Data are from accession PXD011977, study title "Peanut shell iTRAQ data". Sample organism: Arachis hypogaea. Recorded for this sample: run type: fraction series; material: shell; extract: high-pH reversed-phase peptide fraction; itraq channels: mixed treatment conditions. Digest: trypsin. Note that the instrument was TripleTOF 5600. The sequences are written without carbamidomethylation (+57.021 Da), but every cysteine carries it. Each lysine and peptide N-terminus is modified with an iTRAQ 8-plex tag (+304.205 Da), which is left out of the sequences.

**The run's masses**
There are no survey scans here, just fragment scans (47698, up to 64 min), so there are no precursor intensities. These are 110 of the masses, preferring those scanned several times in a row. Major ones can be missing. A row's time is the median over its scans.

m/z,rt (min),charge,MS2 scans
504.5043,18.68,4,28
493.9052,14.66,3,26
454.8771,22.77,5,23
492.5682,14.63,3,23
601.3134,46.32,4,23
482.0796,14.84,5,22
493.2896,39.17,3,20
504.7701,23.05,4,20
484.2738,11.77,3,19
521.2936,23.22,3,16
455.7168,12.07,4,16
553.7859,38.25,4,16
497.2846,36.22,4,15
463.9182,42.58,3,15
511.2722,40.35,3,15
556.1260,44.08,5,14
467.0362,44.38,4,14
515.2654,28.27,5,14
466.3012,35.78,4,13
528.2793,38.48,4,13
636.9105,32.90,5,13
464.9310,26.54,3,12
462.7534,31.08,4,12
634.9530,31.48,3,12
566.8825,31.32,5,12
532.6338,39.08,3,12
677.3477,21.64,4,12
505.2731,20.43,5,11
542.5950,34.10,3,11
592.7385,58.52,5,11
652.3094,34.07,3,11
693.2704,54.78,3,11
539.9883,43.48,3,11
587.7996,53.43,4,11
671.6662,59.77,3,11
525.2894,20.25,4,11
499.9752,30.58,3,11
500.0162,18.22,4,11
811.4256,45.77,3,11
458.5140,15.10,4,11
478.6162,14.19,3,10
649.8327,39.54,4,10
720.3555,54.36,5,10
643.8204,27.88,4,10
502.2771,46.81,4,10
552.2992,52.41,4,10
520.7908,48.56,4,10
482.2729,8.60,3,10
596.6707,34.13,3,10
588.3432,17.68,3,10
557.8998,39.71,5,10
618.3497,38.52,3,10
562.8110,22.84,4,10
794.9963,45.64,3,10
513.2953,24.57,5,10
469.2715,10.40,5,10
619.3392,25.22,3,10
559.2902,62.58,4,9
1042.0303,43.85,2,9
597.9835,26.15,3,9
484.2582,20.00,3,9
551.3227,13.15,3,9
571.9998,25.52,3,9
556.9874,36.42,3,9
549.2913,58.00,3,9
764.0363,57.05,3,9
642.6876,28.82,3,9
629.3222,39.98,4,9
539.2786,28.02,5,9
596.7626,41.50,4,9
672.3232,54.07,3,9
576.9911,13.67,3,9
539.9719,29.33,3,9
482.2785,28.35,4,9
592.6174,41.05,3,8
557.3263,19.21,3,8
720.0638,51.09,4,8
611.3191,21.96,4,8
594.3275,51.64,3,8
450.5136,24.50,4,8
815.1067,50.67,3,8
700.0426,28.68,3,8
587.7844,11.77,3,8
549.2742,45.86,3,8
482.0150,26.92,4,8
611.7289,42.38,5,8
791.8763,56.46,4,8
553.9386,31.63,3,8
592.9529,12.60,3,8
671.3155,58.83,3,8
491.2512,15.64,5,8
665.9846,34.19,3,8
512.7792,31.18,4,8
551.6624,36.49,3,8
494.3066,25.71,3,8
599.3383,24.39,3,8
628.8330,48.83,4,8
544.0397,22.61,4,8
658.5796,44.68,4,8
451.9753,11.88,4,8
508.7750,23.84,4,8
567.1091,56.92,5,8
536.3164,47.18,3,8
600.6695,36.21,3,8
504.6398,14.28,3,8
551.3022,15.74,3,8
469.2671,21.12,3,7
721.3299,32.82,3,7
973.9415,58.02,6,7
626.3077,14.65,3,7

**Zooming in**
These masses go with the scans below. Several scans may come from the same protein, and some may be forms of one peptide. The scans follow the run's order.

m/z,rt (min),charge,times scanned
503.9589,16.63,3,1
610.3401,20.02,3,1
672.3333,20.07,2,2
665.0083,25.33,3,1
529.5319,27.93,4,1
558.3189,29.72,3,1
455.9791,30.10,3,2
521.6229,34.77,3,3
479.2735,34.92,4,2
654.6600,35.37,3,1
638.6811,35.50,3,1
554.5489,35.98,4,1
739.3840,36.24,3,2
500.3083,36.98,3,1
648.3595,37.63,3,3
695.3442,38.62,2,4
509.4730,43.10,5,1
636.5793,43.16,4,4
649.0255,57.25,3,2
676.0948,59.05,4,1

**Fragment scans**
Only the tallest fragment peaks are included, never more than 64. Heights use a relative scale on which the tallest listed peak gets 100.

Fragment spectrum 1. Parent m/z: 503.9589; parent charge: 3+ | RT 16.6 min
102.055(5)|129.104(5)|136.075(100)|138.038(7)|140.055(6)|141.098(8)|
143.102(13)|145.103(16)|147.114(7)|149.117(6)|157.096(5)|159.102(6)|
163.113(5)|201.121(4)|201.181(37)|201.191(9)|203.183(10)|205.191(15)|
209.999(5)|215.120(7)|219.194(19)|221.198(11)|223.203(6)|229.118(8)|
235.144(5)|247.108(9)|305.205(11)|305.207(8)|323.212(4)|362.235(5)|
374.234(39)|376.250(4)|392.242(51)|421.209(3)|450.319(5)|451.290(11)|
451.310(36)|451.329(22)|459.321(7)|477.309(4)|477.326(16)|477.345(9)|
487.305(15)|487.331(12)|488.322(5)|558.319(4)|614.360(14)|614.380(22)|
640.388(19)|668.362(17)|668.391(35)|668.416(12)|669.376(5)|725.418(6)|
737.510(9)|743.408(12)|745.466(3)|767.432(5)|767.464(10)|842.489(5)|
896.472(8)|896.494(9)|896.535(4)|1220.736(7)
Suggested sequence: SLYVEYK
Reliability: very strong, 99%
Assigned peaks: y1 451.310, y2 614.380, y3 743.408, y4 842.489, b1 392.242, b3 668.391, b4 767.464, b5 896.494, y3-H2O 725.418, b2-H2O 487.305, a2 477.326, a3 640.388, int VE-CO 201.121, int VE 229.118, E immonium 102.055, Y immonium 136.075, intact tag 305.207

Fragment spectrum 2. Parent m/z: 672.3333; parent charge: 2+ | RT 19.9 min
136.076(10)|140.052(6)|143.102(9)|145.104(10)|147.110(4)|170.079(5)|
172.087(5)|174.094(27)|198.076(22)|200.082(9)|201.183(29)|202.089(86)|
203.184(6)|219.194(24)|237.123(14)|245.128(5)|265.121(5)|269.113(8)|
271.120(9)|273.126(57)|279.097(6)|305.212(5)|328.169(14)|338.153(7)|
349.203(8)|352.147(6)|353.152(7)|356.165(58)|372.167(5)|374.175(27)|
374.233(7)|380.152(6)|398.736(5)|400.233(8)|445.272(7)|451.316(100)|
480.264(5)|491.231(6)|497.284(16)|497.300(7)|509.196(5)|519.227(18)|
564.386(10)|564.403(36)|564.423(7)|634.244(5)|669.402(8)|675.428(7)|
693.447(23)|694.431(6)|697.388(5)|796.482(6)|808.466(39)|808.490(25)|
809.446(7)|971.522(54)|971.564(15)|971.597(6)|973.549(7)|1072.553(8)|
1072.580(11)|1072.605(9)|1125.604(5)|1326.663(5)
Suggested sequence: no peptide assigned

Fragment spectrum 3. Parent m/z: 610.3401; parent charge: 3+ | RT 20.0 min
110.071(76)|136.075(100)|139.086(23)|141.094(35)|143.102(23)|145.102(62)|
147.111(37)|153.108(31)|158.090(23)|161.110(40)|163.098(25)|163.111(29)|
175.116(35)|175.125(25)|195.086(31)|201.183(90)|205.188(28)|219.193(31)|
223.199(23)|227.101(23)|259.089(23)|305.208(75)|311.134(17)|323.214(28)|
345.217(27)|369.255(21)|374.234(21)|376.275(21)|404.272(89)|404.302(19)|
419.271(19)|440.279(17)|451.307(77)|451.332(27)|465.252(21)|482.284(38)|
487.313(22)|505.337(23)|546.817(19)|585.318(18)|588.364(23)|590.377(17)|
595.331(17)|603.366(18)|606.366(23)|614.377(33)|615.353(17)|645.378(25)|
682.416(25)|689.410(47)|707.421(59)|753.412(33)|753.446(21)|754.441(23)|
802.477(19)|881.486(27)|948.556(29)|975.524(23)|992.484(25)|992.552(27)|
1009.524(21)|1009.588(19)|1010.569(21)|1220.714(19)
Suggested sequence: VTTTLQQASIHGLR
Reliability: very strong, 99%
Assigned peaks: y1 175.116, y3 345.217, y4 482.284, y6 682.416, y7 753.446, y8 881.486, y9 1009.524, b1 404.272, b2 505.337, b3 606.366, b4 707.421, b6 948.556, y1-NH3 158.090, y4-NH3 465.252, y9-NH3 992.552, b2-H2O 487.313, b3-H2O 588.364, b4-H2O 689.410, b5-H2O 802.477, a1 376.275, H immonium 110.071, intact tag 305.208

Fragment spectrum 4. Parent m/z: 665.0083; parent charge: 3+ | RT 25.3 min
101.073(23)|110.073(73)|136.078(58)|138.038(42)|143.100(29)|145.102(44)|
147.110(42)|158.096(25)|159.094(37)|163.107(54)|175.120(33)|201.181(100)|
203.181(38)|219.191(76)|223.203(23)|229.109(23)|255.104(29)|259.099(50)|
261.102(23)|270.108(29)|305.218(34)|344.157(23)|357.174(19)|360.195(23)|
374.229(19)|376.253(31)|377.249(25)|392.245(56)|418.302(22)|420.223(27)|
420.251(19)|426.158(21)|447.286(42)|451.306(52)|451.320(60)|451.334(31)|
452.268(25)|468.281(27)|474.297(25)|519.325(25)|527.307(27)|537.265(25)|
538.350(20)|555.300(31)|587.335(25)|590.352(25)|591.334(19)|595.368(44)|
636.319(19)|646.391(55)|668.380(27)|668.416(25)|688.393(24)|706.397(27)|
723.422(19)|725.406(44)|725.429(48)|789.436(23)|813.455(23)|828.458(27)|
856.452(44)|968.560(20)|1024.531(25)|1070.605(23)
Suggested sequence: SYLGMIDDAQGSK
Reliability: very strong, 99%
Assigned peaks: y1 451.320, y2 538.350, y3 595.368, y4 723.422, y7 1024.531, b1 392.245, b2 555.300, b3 668.380, b4 725.406, b5 856.452, y4-NH3 706.397, a2 527.307, a5 828.458, int AQGS 344.157, Q immonium 101.073, Y immonium 136.078

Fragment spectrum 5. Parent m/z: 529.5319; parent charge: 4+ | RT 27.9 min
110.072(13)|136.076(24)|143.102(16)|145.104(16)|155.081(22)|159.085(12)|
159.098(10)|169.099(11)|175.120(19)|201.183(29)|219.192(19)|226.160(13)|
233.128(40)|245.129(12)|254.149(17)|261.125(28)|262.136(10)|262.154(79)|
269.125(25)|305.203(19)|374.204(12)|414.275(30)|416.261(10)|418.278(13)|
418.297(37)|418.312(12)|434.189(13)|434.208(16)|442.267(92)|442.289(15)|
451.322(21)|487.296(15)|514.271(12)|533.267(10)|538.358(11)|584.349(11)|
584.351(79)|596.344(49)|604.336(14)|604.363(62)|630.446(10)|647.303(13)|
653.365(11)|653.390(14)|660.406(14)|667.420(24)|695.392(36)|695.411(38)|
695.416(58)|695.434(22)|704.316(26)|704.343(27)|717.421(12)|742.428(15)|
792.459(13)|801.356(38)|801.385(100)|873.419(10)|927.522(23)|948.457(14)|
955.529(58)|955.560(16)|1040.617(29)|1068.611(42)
Suggested sequence: HPGVPYIVFPGNVGDSR
Reliability: very strong, 99%
Assigned peaks: y1 175.120, y2 262.154, y4 434.208, y5 533.267, y6 647.303, y7 704.343, y8 801.385, y9 948.457, b1 442.267, b3 596.344, b4 695.416, b5 792.459, b6 955.529, b7 1068.611, b8^2 584.349, b15^2 927.522, y2-NH3 245.129, a1 414.275, a4 667.420, a7 1040.617, int PG 155.081, int PY-CO 233.128, int PGV 254.149, int PY 261.125, int PGN 269.125, int PYI 374.204, int PGVPY 514.271, H immonium 110.072, Y immonium 136.076
Likely also present: LADLESAPAAVAR/3 at m/z 529.97, with y4 416.261, y5 487.296, y6 584.351, b3 604.363, y8 742.428

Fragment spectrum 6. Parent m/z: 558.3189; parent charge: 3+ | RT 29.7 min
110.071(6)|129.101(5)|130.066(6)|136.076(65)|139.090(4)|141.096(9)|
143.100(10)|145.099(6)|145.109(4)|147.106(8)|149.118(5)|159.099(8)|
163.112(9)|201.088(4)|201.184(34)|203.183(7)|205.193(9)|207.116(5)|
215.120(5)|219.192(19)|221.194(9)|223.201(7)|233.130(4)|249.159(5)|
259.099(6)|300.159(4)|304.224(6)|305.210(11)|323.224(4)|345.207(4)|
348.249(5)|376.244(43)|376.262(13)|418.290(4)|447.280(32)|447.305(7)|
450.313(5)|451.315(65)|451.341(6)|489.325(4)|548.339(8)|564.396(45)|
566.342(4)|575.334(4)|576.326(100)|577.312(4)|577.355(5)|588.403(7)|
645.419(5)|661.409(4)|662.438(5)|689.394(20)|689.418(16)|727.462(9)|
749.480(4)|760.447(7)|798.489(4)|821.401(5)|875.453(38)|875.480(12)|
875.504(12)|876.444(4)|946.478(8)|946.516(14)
Suggested sequence: AAELADAYLK
Reliability: strong, 95%
Assigned peaks: y1 451.315, y2 564.396, y3 727.462, y4 798.489, b1 376.244, b2 447.280, b3 576.326, b4 689.418, b5 760.447, b6 875.480, b7 946.516, a1 348.249, a3 548.339, a4 661.409, int AE 201.088, int LAD 300.159, Y immonium 136.076, intact tag 305.210

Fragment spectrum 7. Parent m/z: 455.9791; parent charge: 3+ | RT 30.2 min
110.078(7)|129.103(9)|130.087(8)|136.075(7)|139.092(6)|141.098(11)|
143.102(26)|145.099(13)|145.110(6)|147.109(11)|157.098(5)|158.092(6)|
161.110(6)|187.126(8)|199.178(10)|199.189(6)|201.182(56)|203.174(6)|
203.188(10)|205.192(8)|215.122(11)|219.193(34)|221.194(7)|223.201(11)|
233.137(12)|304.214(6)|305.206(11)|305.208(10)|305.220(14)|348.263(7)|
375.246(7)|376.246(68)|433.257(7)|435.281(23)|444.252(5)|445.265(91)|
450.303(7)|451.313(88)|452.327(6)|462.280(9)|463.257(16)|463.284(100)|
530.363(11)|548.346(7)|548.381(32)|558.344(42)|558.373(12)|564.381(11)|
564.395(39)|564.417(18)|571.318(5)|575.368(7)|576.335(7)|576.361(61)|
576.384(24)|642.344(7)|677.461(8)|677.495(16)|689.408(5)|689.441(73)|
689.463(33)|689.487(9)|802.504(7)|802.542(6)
Suggested sequence: ASLLLLK
Reliability: weak, 60%
Runners-up: ASILLLK (very weak, 30%)
Assigned peaks, taking the likeliest candidate: y1 451.313, y2 564.395, y3 677.495, y5^2 452.327, b1 376.246, b2 463.284, b3 576.361, b4 689.441, b5 802.542, b2-H2O 445.265, b3-H2O 558.344, a2 435.281, parent-NH3^3 450.303, intact tag 305.208

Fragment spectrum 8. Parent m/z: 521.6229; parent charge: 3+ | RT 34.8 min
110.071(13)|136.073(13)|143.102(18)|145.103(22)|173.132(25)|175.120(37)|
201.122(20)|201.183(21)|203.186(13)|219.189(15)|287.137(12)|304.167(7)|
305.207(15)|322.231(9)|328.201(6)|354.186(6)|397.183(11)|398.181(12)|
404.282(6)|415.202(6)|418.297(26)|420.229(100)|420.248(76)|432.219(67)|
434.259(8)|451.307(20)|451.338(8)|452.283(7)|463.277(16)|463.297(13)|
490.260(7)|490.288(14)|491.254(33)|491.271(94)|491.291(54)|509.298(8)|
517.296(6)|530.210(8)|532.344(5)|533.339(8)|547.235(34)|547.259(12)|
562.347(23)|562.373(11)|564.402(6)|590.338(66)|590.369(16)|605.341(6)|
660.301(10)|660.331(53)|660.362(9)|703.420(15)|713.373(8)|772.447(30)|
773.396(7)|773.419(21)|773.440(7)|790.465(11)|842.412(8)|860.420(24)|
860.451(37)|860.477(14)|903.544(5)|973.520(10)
Suggested sequence: DAVISLIDQER
Reliability: weak, 50%
Runners-up: DAVISIIDQER (weak, 50%)
Assigned peaks, taking the likeliest candidate: y1 175.120, y2 304.167, y3 432.219, y4 547.259, y5 660.331, y6 773.419, y7 860.451, y8 973.520, b1 420.248, b2 491.271, b3 590.338, b4 703.420, b5 790.465, b6 903.544, y2-NH3 287.137, y3-NH3 415.202, y4-NH3 530.210, y7-H2O 842.412, b5-H2O 772.447, a2 463.277, a3 562.347, int IS-CO 173.132, int IS 201.122, b5-H2O M+1 773.440

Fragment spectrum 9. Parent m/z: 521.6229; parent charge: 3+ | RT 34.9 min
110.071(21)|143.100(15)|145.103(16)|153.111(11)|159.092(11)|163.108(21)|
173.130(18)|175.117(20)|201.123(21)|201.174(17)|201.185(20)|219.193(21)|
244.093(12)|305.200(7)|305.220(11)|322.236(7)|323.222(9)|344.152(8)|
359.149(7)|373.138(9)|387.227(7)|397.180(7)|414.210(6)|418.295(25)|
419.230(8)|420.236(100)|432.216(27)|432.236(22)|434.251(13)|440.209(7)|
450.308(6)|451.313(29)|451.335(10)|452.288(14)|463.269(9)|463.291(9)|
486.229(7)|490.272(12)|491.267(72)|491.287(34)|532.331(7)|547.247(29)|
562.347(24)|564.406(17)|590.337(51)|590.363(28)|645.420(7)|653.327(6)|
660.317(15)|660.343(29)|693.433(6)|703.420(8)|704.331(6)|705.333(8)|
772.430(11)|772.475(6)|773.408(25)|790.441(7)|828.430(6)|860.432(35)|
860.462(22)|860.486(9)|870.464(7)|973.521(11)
Suggested sequence: DAVISLIDQER
Reliability: weak, 50%
Runners-up: DAVISIIDQER (weak, 50%)
Assigned peaks, taking the likeliest candidate: y1 175.117, y3 432.216, y4 547.247, y5 660.317, y6 773.408, y7 860.432, y8 973.521, b1 420.236, b2 491.267, b3 590.337, b4 703.420, b5 790.441, y3-H2O 414.210, b5-H2O 772.430, a2 463.269, a3 562.347, int IS-CO 173.130, int IS 201.123, int DQ 244.093, int DQE 373.138

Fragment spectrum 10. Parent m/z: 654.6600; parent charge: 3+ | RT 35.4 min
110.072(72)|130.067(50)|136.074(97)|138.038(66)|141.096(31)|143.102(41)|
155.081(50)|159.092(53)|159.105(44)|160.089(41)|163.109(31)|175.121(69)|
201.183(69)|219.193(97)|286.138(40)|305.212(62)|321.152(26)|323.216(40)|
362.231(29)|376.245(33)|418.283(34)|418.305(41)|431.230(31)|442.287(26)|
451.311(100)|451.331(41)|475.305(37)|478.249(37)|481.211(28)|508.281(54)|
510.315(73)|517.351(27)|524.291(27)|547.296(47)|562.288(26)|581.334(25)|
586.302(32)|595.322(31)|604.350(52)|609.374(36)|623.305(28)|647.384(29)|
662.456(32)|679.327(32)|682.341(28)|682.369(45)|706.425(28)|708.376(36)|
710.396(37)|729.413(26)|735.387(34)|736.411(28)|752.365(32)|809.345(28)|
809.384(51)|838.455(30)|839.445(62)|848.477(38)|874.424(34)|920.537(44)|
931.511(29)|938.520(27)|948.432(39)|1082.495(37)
Suggested sequence: LYEEVGEGVSASVYR
Reliability: very strong, 99%
Assigned peaks: y1 175.121, y4 524.291, y5 595.322, y6 682.341, y8 838.455, y11^2 562.288, b1 418.305, b3 710.396, b4 839.445, b5 938.520, y2-NH3 321.152, b5-H2O 920.537, int EVG 286.138, Y immonium 136.074, intact tag 305.212

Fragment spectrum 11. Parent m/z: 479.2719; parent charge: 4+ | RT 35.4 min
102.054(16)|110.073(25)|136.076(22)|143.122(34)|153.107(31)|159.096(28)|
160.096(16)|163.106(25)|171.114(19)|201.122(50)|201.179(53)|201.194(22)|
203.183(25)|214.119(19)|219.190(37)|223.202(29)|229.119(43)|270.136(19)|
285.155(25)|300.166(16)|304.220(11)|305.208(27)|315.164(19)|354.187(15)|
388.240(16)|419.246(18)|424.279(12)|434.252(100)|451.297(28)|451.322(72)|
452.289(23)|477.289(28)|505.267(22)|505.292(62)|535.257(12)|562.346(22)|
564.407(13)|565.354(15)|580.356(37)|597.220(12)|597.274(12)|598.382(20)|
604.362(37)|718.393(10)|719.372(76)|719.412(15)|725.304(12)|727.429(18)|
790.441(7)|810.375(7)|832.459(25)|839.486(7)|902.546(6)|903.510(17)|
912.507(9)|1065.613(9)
Suggested sequence: EAVDIAVNAFEK
Reliability: very strong, 99%
Assigned peaks: y1 451.322, y2 580.356, y3 727.429, y5 912.507, b1 434.252, b2 505.292, b3 604.362, b4 719.372, b5 832.459, b6 903.510, y2-H2O 562.346, y7-NH3 1065.613, a2 477.289, int AVN 285.155, E immonium 102.054, intact tag 305.208

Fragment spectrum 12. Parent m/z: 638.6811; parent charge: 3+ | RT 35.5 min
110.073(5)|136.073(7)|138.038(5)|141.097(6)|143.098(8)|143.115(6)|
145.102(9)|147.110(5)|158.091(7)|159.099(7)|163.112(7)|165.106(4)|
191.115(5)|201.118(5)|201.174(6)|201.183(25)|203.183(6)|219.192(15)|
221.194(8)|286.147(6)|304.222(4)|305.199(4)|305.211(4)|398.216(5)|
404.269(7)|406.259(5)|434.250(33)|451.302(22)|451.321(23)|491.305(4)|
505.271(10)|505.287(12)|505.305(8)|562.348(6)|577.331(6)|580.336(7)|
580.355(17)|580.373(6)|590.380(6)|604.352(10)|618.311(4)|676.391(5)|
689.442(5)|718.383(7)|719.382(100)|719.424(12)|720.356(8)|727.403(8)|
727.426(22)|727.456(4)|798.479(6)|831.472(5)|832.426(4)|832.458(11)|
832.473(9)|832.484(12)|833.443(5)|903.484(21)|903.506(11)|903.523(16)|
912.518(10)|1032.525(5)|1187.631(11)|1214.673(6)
Same neutral mass as scan 11, at another charge and at about the same time. Recurring here: that scan's b3, b4, b5, b6, y1, y2, y3 and y5.
Suggested sequence: EAVDIAVNAFEK
Reliability: very strong, 99%
Assigned peaks: y1 451.321, y2 580.355, y3 727.426, y4 798.479, y5 912.518, b1 434.250, b2 505.287, b3 604.352, b4 719.382, b5 832.473, b6 903.506, b9 1187.631, y2-H2O 562.348, a1 406.259, intact tag 305.211

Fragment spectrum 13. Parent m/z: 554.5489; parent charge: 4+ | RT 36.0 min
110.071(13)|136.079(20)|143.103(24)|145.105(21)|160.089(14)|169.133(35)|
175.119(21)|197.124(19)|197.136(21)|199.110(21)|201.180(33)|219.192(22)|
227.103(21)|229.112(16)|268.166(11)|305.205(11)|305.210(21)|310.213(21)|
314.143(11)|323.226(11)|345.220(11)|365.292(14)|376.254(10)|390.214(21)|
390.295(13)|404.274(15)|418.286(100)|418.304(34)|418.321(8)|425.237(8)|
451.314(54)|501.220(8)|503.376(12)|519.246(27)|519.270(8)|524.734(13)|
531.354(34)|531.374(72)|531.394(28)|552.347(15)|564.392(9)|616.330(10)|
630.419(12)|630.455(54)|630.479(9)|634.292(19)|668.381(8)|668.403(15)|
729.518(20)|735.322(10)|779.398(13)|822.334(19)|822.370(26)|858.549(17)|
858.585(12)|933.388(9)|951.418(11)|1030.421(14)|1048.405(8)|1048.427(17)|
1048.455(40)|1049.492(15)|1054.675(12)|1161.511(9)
Suggested sequence: LIVVEPVLPESTDESQR
Reliability: very strong, 99%
Assigned peaks: y1 175.119, y3 390.214, y4 519.246, y5 634.292, y6 735.322, y7 822.370, y8 951.418, y9 1048.455, y9^2 524.734, y10 1161.511, b1 418.304, b2 531.374, b3 630.455, b4 729.518, b5 858.549, b7 1054.675, y8-H2O 933.388, y9-H2O 1030.421, a1 390.295, a2 503.376, int PVL 310.213, int VVEP 425.237, intact tag 305.210

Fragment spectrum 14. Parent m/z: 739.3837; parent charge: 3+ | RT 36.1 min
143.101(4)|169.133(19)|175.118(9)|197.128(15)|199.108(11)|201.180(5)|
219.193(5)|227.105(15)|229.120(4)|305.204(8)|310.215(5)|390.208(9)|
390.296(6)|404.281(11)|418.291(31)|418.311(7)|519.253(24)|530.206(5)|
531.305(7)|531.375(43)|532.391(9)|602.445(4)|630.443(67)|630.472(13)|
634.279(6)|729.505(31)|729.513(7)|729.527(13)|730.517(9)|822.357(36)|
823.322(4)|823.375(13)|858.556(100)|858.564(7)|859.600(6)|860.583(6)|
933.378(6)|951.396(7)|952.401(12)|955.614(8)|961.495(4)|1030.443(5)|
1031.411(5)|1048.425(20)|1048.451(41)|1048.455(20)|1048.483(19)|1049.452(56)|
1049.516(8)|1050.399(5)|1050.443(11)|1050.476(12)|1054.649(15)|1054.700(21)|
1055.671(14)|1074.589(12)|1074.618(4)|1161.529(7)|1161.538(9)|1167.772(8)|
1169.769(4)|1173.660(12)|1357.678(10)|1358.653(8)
Suggested sequence: LIVVEPVLPESTDESQR picked at isotope +1
Reliability: strong, 90%
Assigned peaks: y1 175.118, y3 390.208, y4 519.253, y5 634.279, y7 822.357, y8 951.396, y9 1048.455, y10 1161.538, y12 1357.678, b1 418.291, b2 531.375, b3 630.443, b4 729.513, b5 858.564, b6 955.614, b7 1054.700, b8 1167.772, y8-H2O 933.378, y9-H2O 1030.443, y9-NH3 1031.411, a1 390.296, a3 602.445, int PVL 310.215, int PESTD 530.206, b4 M+1 730.517, y8 M+1 952.401, y9 M+1 1049.452, y9 M+2 1050.443

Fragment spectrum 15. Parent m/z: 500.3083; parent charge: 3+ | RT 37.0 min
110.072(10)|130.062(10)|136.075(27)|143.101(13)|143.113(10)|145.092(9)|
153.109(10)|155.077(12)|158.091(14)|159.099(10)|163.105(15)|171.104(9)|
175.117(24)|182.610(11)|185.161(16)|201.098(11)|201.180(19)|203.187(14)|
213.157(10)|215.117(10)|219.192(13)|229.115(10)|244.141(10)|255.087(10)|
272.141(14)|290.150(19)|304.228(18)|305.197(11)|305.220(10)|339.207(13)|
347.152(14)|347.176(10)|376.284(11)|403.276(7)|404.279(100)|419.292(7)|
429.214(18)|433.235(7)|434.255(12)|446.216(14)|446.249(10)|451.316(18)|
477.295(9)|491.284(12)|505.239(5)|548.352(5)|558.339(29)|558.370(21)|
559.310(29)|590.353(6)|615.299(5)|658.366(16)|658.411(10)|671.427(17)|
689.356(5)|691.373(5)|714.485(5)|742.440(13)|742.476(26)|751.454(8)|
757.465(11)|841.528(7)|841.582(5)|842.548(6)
Suggested sequence: VPGLAVVIVGN(+0.98)R
Reliability: strong, 95%
Assigned peaks: y1 175.117, y2 290.150, y3 347.176, y4 446.249, y5 559.310, y6 658.411, y7 757.465, b1 404.279, b3 558.370, b4 671.427, b5 742.476, b6 841.528, y1-NH3 158.091, y2-H2O 272.141, y4-NH3 429.214, y10-NH3^2 491.284, a1 376.284, a5 714.485, int PGLA 339.207

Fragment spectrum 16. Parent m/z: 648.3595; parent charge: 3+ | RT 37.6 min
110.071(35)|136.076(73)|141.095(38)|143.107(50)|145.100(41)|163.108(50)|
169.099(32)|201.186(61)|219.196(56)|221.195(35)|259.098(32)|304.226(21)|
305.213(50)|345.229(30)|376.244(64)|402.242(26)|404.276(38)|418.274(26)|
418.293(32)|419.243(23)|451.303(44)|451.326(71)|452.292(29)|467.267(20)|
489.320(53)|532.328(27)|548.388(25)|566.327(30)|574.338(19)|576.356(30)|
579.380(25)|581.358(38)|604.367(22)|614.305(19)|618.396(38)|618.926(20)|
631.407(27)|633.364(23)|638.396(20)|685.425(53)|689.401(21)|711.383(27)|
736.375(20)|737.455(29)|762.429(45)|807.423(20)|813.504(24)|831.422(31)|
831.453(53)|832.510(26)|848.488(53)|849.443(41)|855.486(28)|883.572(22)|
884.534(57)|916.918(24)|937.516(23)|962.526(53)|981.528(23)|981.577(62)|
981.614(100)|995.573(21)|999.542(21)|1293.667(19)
Suggested sequence: FSVLPPDLFGDK
Reliability: strong, 85%
Assigned peaks: y1 451.326, b1 452.292, b3 638.396, y6-NH3 981.528, y11-H2O^2 737.455, intact tag 305.213

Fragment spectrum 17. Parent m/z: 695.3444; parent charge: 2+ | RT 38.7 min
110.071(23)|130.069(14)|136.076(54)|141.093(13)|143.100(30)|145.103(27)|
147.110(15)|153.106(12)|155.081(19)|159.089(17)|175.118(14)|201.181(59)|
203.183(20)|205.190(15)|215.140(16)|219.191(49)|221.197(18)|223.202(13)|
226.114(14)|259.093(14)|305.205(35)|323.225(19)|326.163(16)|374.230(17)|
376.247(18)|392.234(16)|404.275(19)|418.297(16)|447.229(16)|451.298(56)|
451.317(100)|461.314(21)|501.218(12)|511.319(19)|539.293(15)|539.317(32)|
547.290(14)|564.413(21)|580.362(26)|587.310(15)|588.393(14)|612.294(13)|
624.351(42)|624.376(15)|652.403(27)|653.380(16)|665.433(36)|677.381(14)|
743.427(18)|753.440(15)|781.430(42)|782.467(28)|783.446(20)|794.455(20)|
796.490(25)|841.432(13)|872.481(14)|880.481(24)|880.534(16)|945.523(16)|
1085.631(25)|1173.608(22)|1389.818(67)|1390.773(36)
Suggested sequence: unknown

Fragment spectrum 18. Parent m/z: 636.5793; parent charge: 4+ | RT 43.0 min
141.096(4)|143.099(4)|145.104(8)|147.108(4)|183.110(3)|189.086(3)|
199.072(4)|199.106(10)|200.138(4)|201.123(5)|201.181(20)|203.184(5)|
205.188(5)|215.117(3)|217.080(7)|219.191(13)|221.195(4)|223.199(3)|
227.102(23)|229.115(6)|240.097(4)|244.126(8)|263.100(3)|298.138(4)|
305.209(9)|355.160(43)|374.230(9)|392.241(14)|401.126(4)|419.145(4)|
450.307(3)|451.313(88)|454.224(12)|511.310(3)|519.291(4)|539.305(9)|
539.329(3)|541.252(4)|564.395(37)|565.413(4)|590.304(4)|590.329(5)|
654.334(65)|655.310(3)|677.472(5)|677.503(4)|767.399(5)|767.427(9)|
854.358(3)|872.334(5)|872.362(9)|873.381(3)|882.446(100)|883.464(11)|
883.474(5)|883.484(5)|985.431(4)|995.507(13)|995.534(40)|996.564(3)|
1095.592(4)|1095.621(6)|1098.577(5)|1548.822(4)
Suggested sequence: SFDIDLPEQVSESDLIK
Reliability: very strong, 99%
Assigned peaks: y1 451.313, y2 564.395, y3 677.472, y7 1095.621, y11 1548.822, b1 392.241, b2 539.305, b3 654.334, b4 767.427, b5 882.446, b6 995.534, a2 511.310, int SE-CO 189.086, int SE-H2O 199.072, int PE-CO 199.106, int DI-CO 201.123, int SE 217.080, int PE 227.102, int DI 229.115, int FD 263.100, int PEQ 355.160, int PEQV 454.224, int PEQVS 541.252, intact tag 305.209, b5 M+1 883.464

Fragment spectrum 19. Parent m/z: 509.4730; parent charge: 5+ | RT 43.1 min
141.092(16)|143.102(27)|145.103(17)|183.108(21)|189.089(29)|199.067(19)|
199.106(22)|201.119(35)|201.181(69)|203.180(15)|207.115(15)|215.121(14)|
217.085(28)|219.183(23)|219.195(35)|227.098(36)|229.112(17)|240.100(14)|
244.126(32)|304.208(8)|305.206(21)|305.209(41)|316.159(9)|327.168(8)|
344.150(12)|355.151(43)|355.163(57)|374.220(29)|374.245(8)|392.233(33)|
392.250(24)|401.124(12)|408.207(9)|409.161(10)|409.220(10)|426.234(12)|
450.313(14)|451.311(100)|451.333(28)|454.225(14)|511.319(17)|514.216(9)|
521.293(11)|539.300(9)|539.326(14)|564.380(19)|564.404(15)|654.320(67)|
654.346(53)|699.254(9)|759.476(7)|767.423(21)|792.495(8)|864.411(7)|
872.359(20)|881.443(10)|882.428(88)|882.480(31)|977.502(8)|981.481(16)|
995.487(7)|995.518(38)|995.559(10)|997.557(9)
Same neutral mass as scan 18, in a different charge state and at about the same time. The peaks in common include that scan's b1, b3, b4, b5, b6, y1 and y2.
Suggested sequence: SFDIDLPEQVSESDLIK
Reliability: very strong, 99%
Assigned peaks: y1 451.311, y2 564.404, y4 792.495, b1 392.250, b2 539.326, b3 654.346, b4 767.423, b5 882.428, b6 995.518, y7-H2O^2 539.300, b2-H2O 521.293, b5-H2O 864.411, b6-H2O 977.502, a2 511.319, int DID 344.150, int PEQ 355.163, int PEQV 454.225, intact tag 305.209

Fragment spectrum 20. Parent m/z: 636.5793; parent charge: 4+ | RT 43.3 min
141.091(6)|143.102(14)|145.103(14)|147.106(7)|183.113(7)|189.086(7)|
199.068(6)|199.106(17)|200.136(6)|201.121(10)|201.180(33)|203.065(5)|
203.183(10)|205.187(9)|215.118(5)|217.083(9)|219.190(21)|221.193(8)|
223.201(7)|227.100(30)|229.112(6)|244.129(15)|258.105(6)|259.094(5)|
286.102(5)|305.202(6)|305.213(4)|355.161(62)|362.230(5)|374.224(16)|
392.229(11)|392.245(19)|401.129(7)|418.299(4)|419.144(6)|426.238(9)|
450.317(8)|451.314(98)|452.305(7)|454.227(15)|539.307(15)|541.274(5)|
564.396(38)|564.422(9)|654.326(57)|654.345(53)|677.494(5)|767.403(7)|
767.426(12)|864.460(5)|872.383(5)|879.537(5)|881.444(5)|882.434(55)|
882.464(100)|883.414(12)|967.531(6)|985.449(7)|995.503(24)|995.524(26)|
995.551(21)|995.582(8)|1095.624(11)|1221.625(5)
The same precursor as scan 18 and at about the same time. Shared peaks include scan 18's b2, b3, b4, b5, b6, y1, y2 and y7.
Suggested sequence: SFDIDLPEQVSESDLIK
Reliability: very strong, 99%
Assigned peaks: y1 451.314, y2 564.396, y3 677.494, y5 879.537, y7 1095.624, b1 392.245, b2 539.307, b3 654.345, b4 767.426, b5 882.464, b6 995.524, b8 1221.625, b5-H2O 864.460, a6 967.531, int PEQ 355.161, int SESD 419.144, int PEQV 454.227, intact tag 305.213

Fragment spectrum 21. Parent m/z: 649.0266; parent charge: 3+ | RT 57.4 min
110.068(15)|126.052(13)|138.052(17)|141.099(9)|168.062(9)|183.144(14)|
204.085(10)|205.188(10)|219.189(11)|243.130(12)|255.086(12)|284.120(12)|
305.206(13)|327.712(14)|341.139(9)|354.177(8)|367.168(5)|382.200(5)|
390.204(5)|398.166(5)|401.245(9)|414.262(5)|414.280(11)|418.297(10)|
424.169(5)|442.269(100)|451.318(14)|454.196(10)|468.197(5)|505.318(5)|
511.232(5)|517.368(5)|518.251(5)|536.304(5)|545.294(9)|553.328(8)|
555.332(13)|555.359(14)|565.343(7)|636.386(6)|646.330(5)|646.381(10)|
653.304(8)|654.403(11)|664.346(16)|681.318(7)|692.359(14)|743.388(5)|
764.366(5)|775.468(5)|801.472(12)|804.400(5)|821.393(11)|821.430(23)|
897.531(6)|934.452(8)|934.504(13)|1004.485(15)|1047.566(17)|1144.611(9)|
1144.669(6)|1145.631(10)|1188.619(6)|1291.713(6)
Suggested sequence: HLVFPLLEFLQER
Reliability: very strong, 99%
Assigned peaks: y4 545.294, y5 692.359, y6 821.430, y7 934.504, y8 1047.566, y9 1144.611, y10 1291.713, y10^2 646.381, b1 442.269, b2 555.359, b3 654.403, b3^2 327.712, b4 801.472, b4^2 401.245, y6-NH3 804.400, b3-H2O 636.386, a1 414.280, int LEF 390.204, int EFLQ 518.251, H immonium 110.068, intact tag 305.206, y9 M+1 1145.631

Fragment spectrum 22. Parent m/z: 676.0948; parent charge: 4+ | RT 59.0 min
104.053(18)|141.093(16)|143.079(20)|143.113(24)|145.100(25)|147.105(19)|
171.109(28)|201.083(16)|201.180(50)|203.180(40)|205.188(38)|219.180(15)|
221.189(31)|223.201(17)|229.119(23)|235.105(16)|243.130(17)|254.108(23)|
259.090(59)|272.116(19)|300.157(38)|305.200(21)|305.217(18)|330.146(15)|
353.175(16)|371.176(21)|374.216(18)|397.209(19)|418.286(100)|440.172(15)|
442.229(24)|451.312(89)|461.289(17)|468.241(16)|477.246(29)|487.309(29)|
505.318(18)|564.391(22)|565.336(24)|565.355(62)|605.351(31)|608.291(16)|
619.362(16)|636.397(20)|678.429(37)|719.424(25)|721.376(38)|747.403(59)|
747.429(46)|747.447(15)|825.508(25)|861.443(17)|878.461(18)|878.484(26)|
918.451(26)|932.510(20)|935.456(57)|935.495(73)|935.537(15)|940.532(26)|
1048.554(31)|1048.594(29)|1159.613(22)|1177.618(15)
Suggested sequence: LSNQMGLEAAVEAAADFLNK picked at isotope +1
Reliability: moderate, 75%
Assigned peaks: y1 451.312, y2 565.355, y3 678.429, y4 825.508, y5 940.532, b1 418.286, b2 505.318, b3 619.362, b4 747.429, b5 878.461, b6 935.495, b7 1048.594, b8 1177.618, b2-H2O 487.309, b5-NH3 861.443, b6-NH3 918.451, b8-H2O 1159.613, a4 719.424, int EAA-H2O 254.108, int EAA 272.116, int GLE 300.157, M immonium 104.053

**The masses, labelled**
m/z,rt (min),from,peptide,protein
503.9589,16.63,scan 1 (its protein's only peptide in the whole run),SLYVEYK,Very-long-chain 3-oxoacyl-CoA reductase (A0A444X096) (rests on one peptide)
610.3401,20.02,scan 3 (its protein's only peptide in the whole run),VTTTLQQASIHGLR,"mannan endo-1,4-beta-mannosidase (A0A445CN38) (rests on one peptide)"
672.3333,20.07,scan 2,unknown,-
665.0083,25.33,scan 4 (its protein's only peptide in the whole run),SYLGMIDDAQGSK,Peptidase S9 prolyl oligopeptidase catalytic domain-containing protein (A0A445EWY5) (rests on one peptide)
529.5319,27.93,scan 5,HPGVPYIVFPGNVGDSR,Ketose-bisphosphate aldolase class-II family protein (A0A6B9V6H0)
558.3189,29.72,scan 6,AAELADAYLK,Ketose-bisphosphate aldolase class-II family protein (A0A6B9V6H0)
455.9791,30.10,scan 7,ASLLLLK (I or L uncertain),Uncharacterized protein (A0A444YI88)
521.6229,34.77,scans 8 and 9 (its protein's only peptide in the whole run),DAVISLIDQER (I or L uncertain),Cullin N-terminal domain-containing protein (A0A445ELW7) (rests on one peptide)
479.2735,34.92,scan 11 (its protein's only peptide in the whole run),EAVDIAVNAFEK,Dynein light chain (A0A444ZG15) (rests on one peptide)
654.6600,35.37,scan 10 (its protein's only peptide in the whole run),LYEEVGEGVSASVYR,Protein kinase domain-containing protein (A0A444YZ99) (rests on one peptide)
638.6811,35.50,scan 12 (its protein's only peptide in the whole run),EAVDIAVNAFEK,Dynein light chain (A0A444ZG15) (rests on one peptide)
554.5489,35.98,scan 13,LIVVEPVLPESTDESQR,O-methyltransferase domain-containing protein (A0A444X5Q8)
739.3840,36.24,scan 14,LIVVEPVLPESTDESQR picked at isotope +1,O-methyltransferase domain-containing protein (A0A444X5Q8)
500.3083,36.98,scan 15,VPGLAVVIVGN(+0.98)R,Uncharacterized protein (A0A444YI88)
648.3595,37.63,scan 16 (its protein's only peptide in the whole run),FSVLPPDLFGDK,Aminotransferase-like plant mobile domain-containing protein (A0A444WTQ6) (rests on one peptide)
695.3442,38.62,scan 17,unknown,-
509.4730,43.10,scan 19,SFDIDLPEQVSESDLIK,Uncharacterized protein (A0A444YI88)
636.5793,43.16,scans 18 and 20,SFDIDLPEQVSESDLIK,Uncharacterized protein (A0A444YI88)
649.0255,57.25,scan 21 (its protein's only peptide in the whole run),HLVFPLLEFLQER,Eukaryotic translation initiation factor 3 subunit E (A0A445E0S1) (rests on one peptide)
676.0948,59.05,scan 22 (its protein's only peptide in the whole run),LSNQMGLEAAVEAAADFLNK picked at isotope +1 (uncertain),"pyruvate decarboxylase (A0A445EAD5), if the peptide is right (rests on one peptide)"

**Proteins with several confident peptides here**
- Scans 5 and 6: 2 peptides of Ketose-bisphosphate aldolase class-II family protein (DS421_19g645800, A0A6B9V6H0). These scans cover residues 970-979 and 1068-1084 of its 1377 residues.
- Scans 7, 15, 18, 19 and 20: 3 peptides of Uncharacterized protein (Ahy_B06g080530, A0A444YI88). These scans cover residues 100-111, 132-148 and 277-283 of its 395 residues.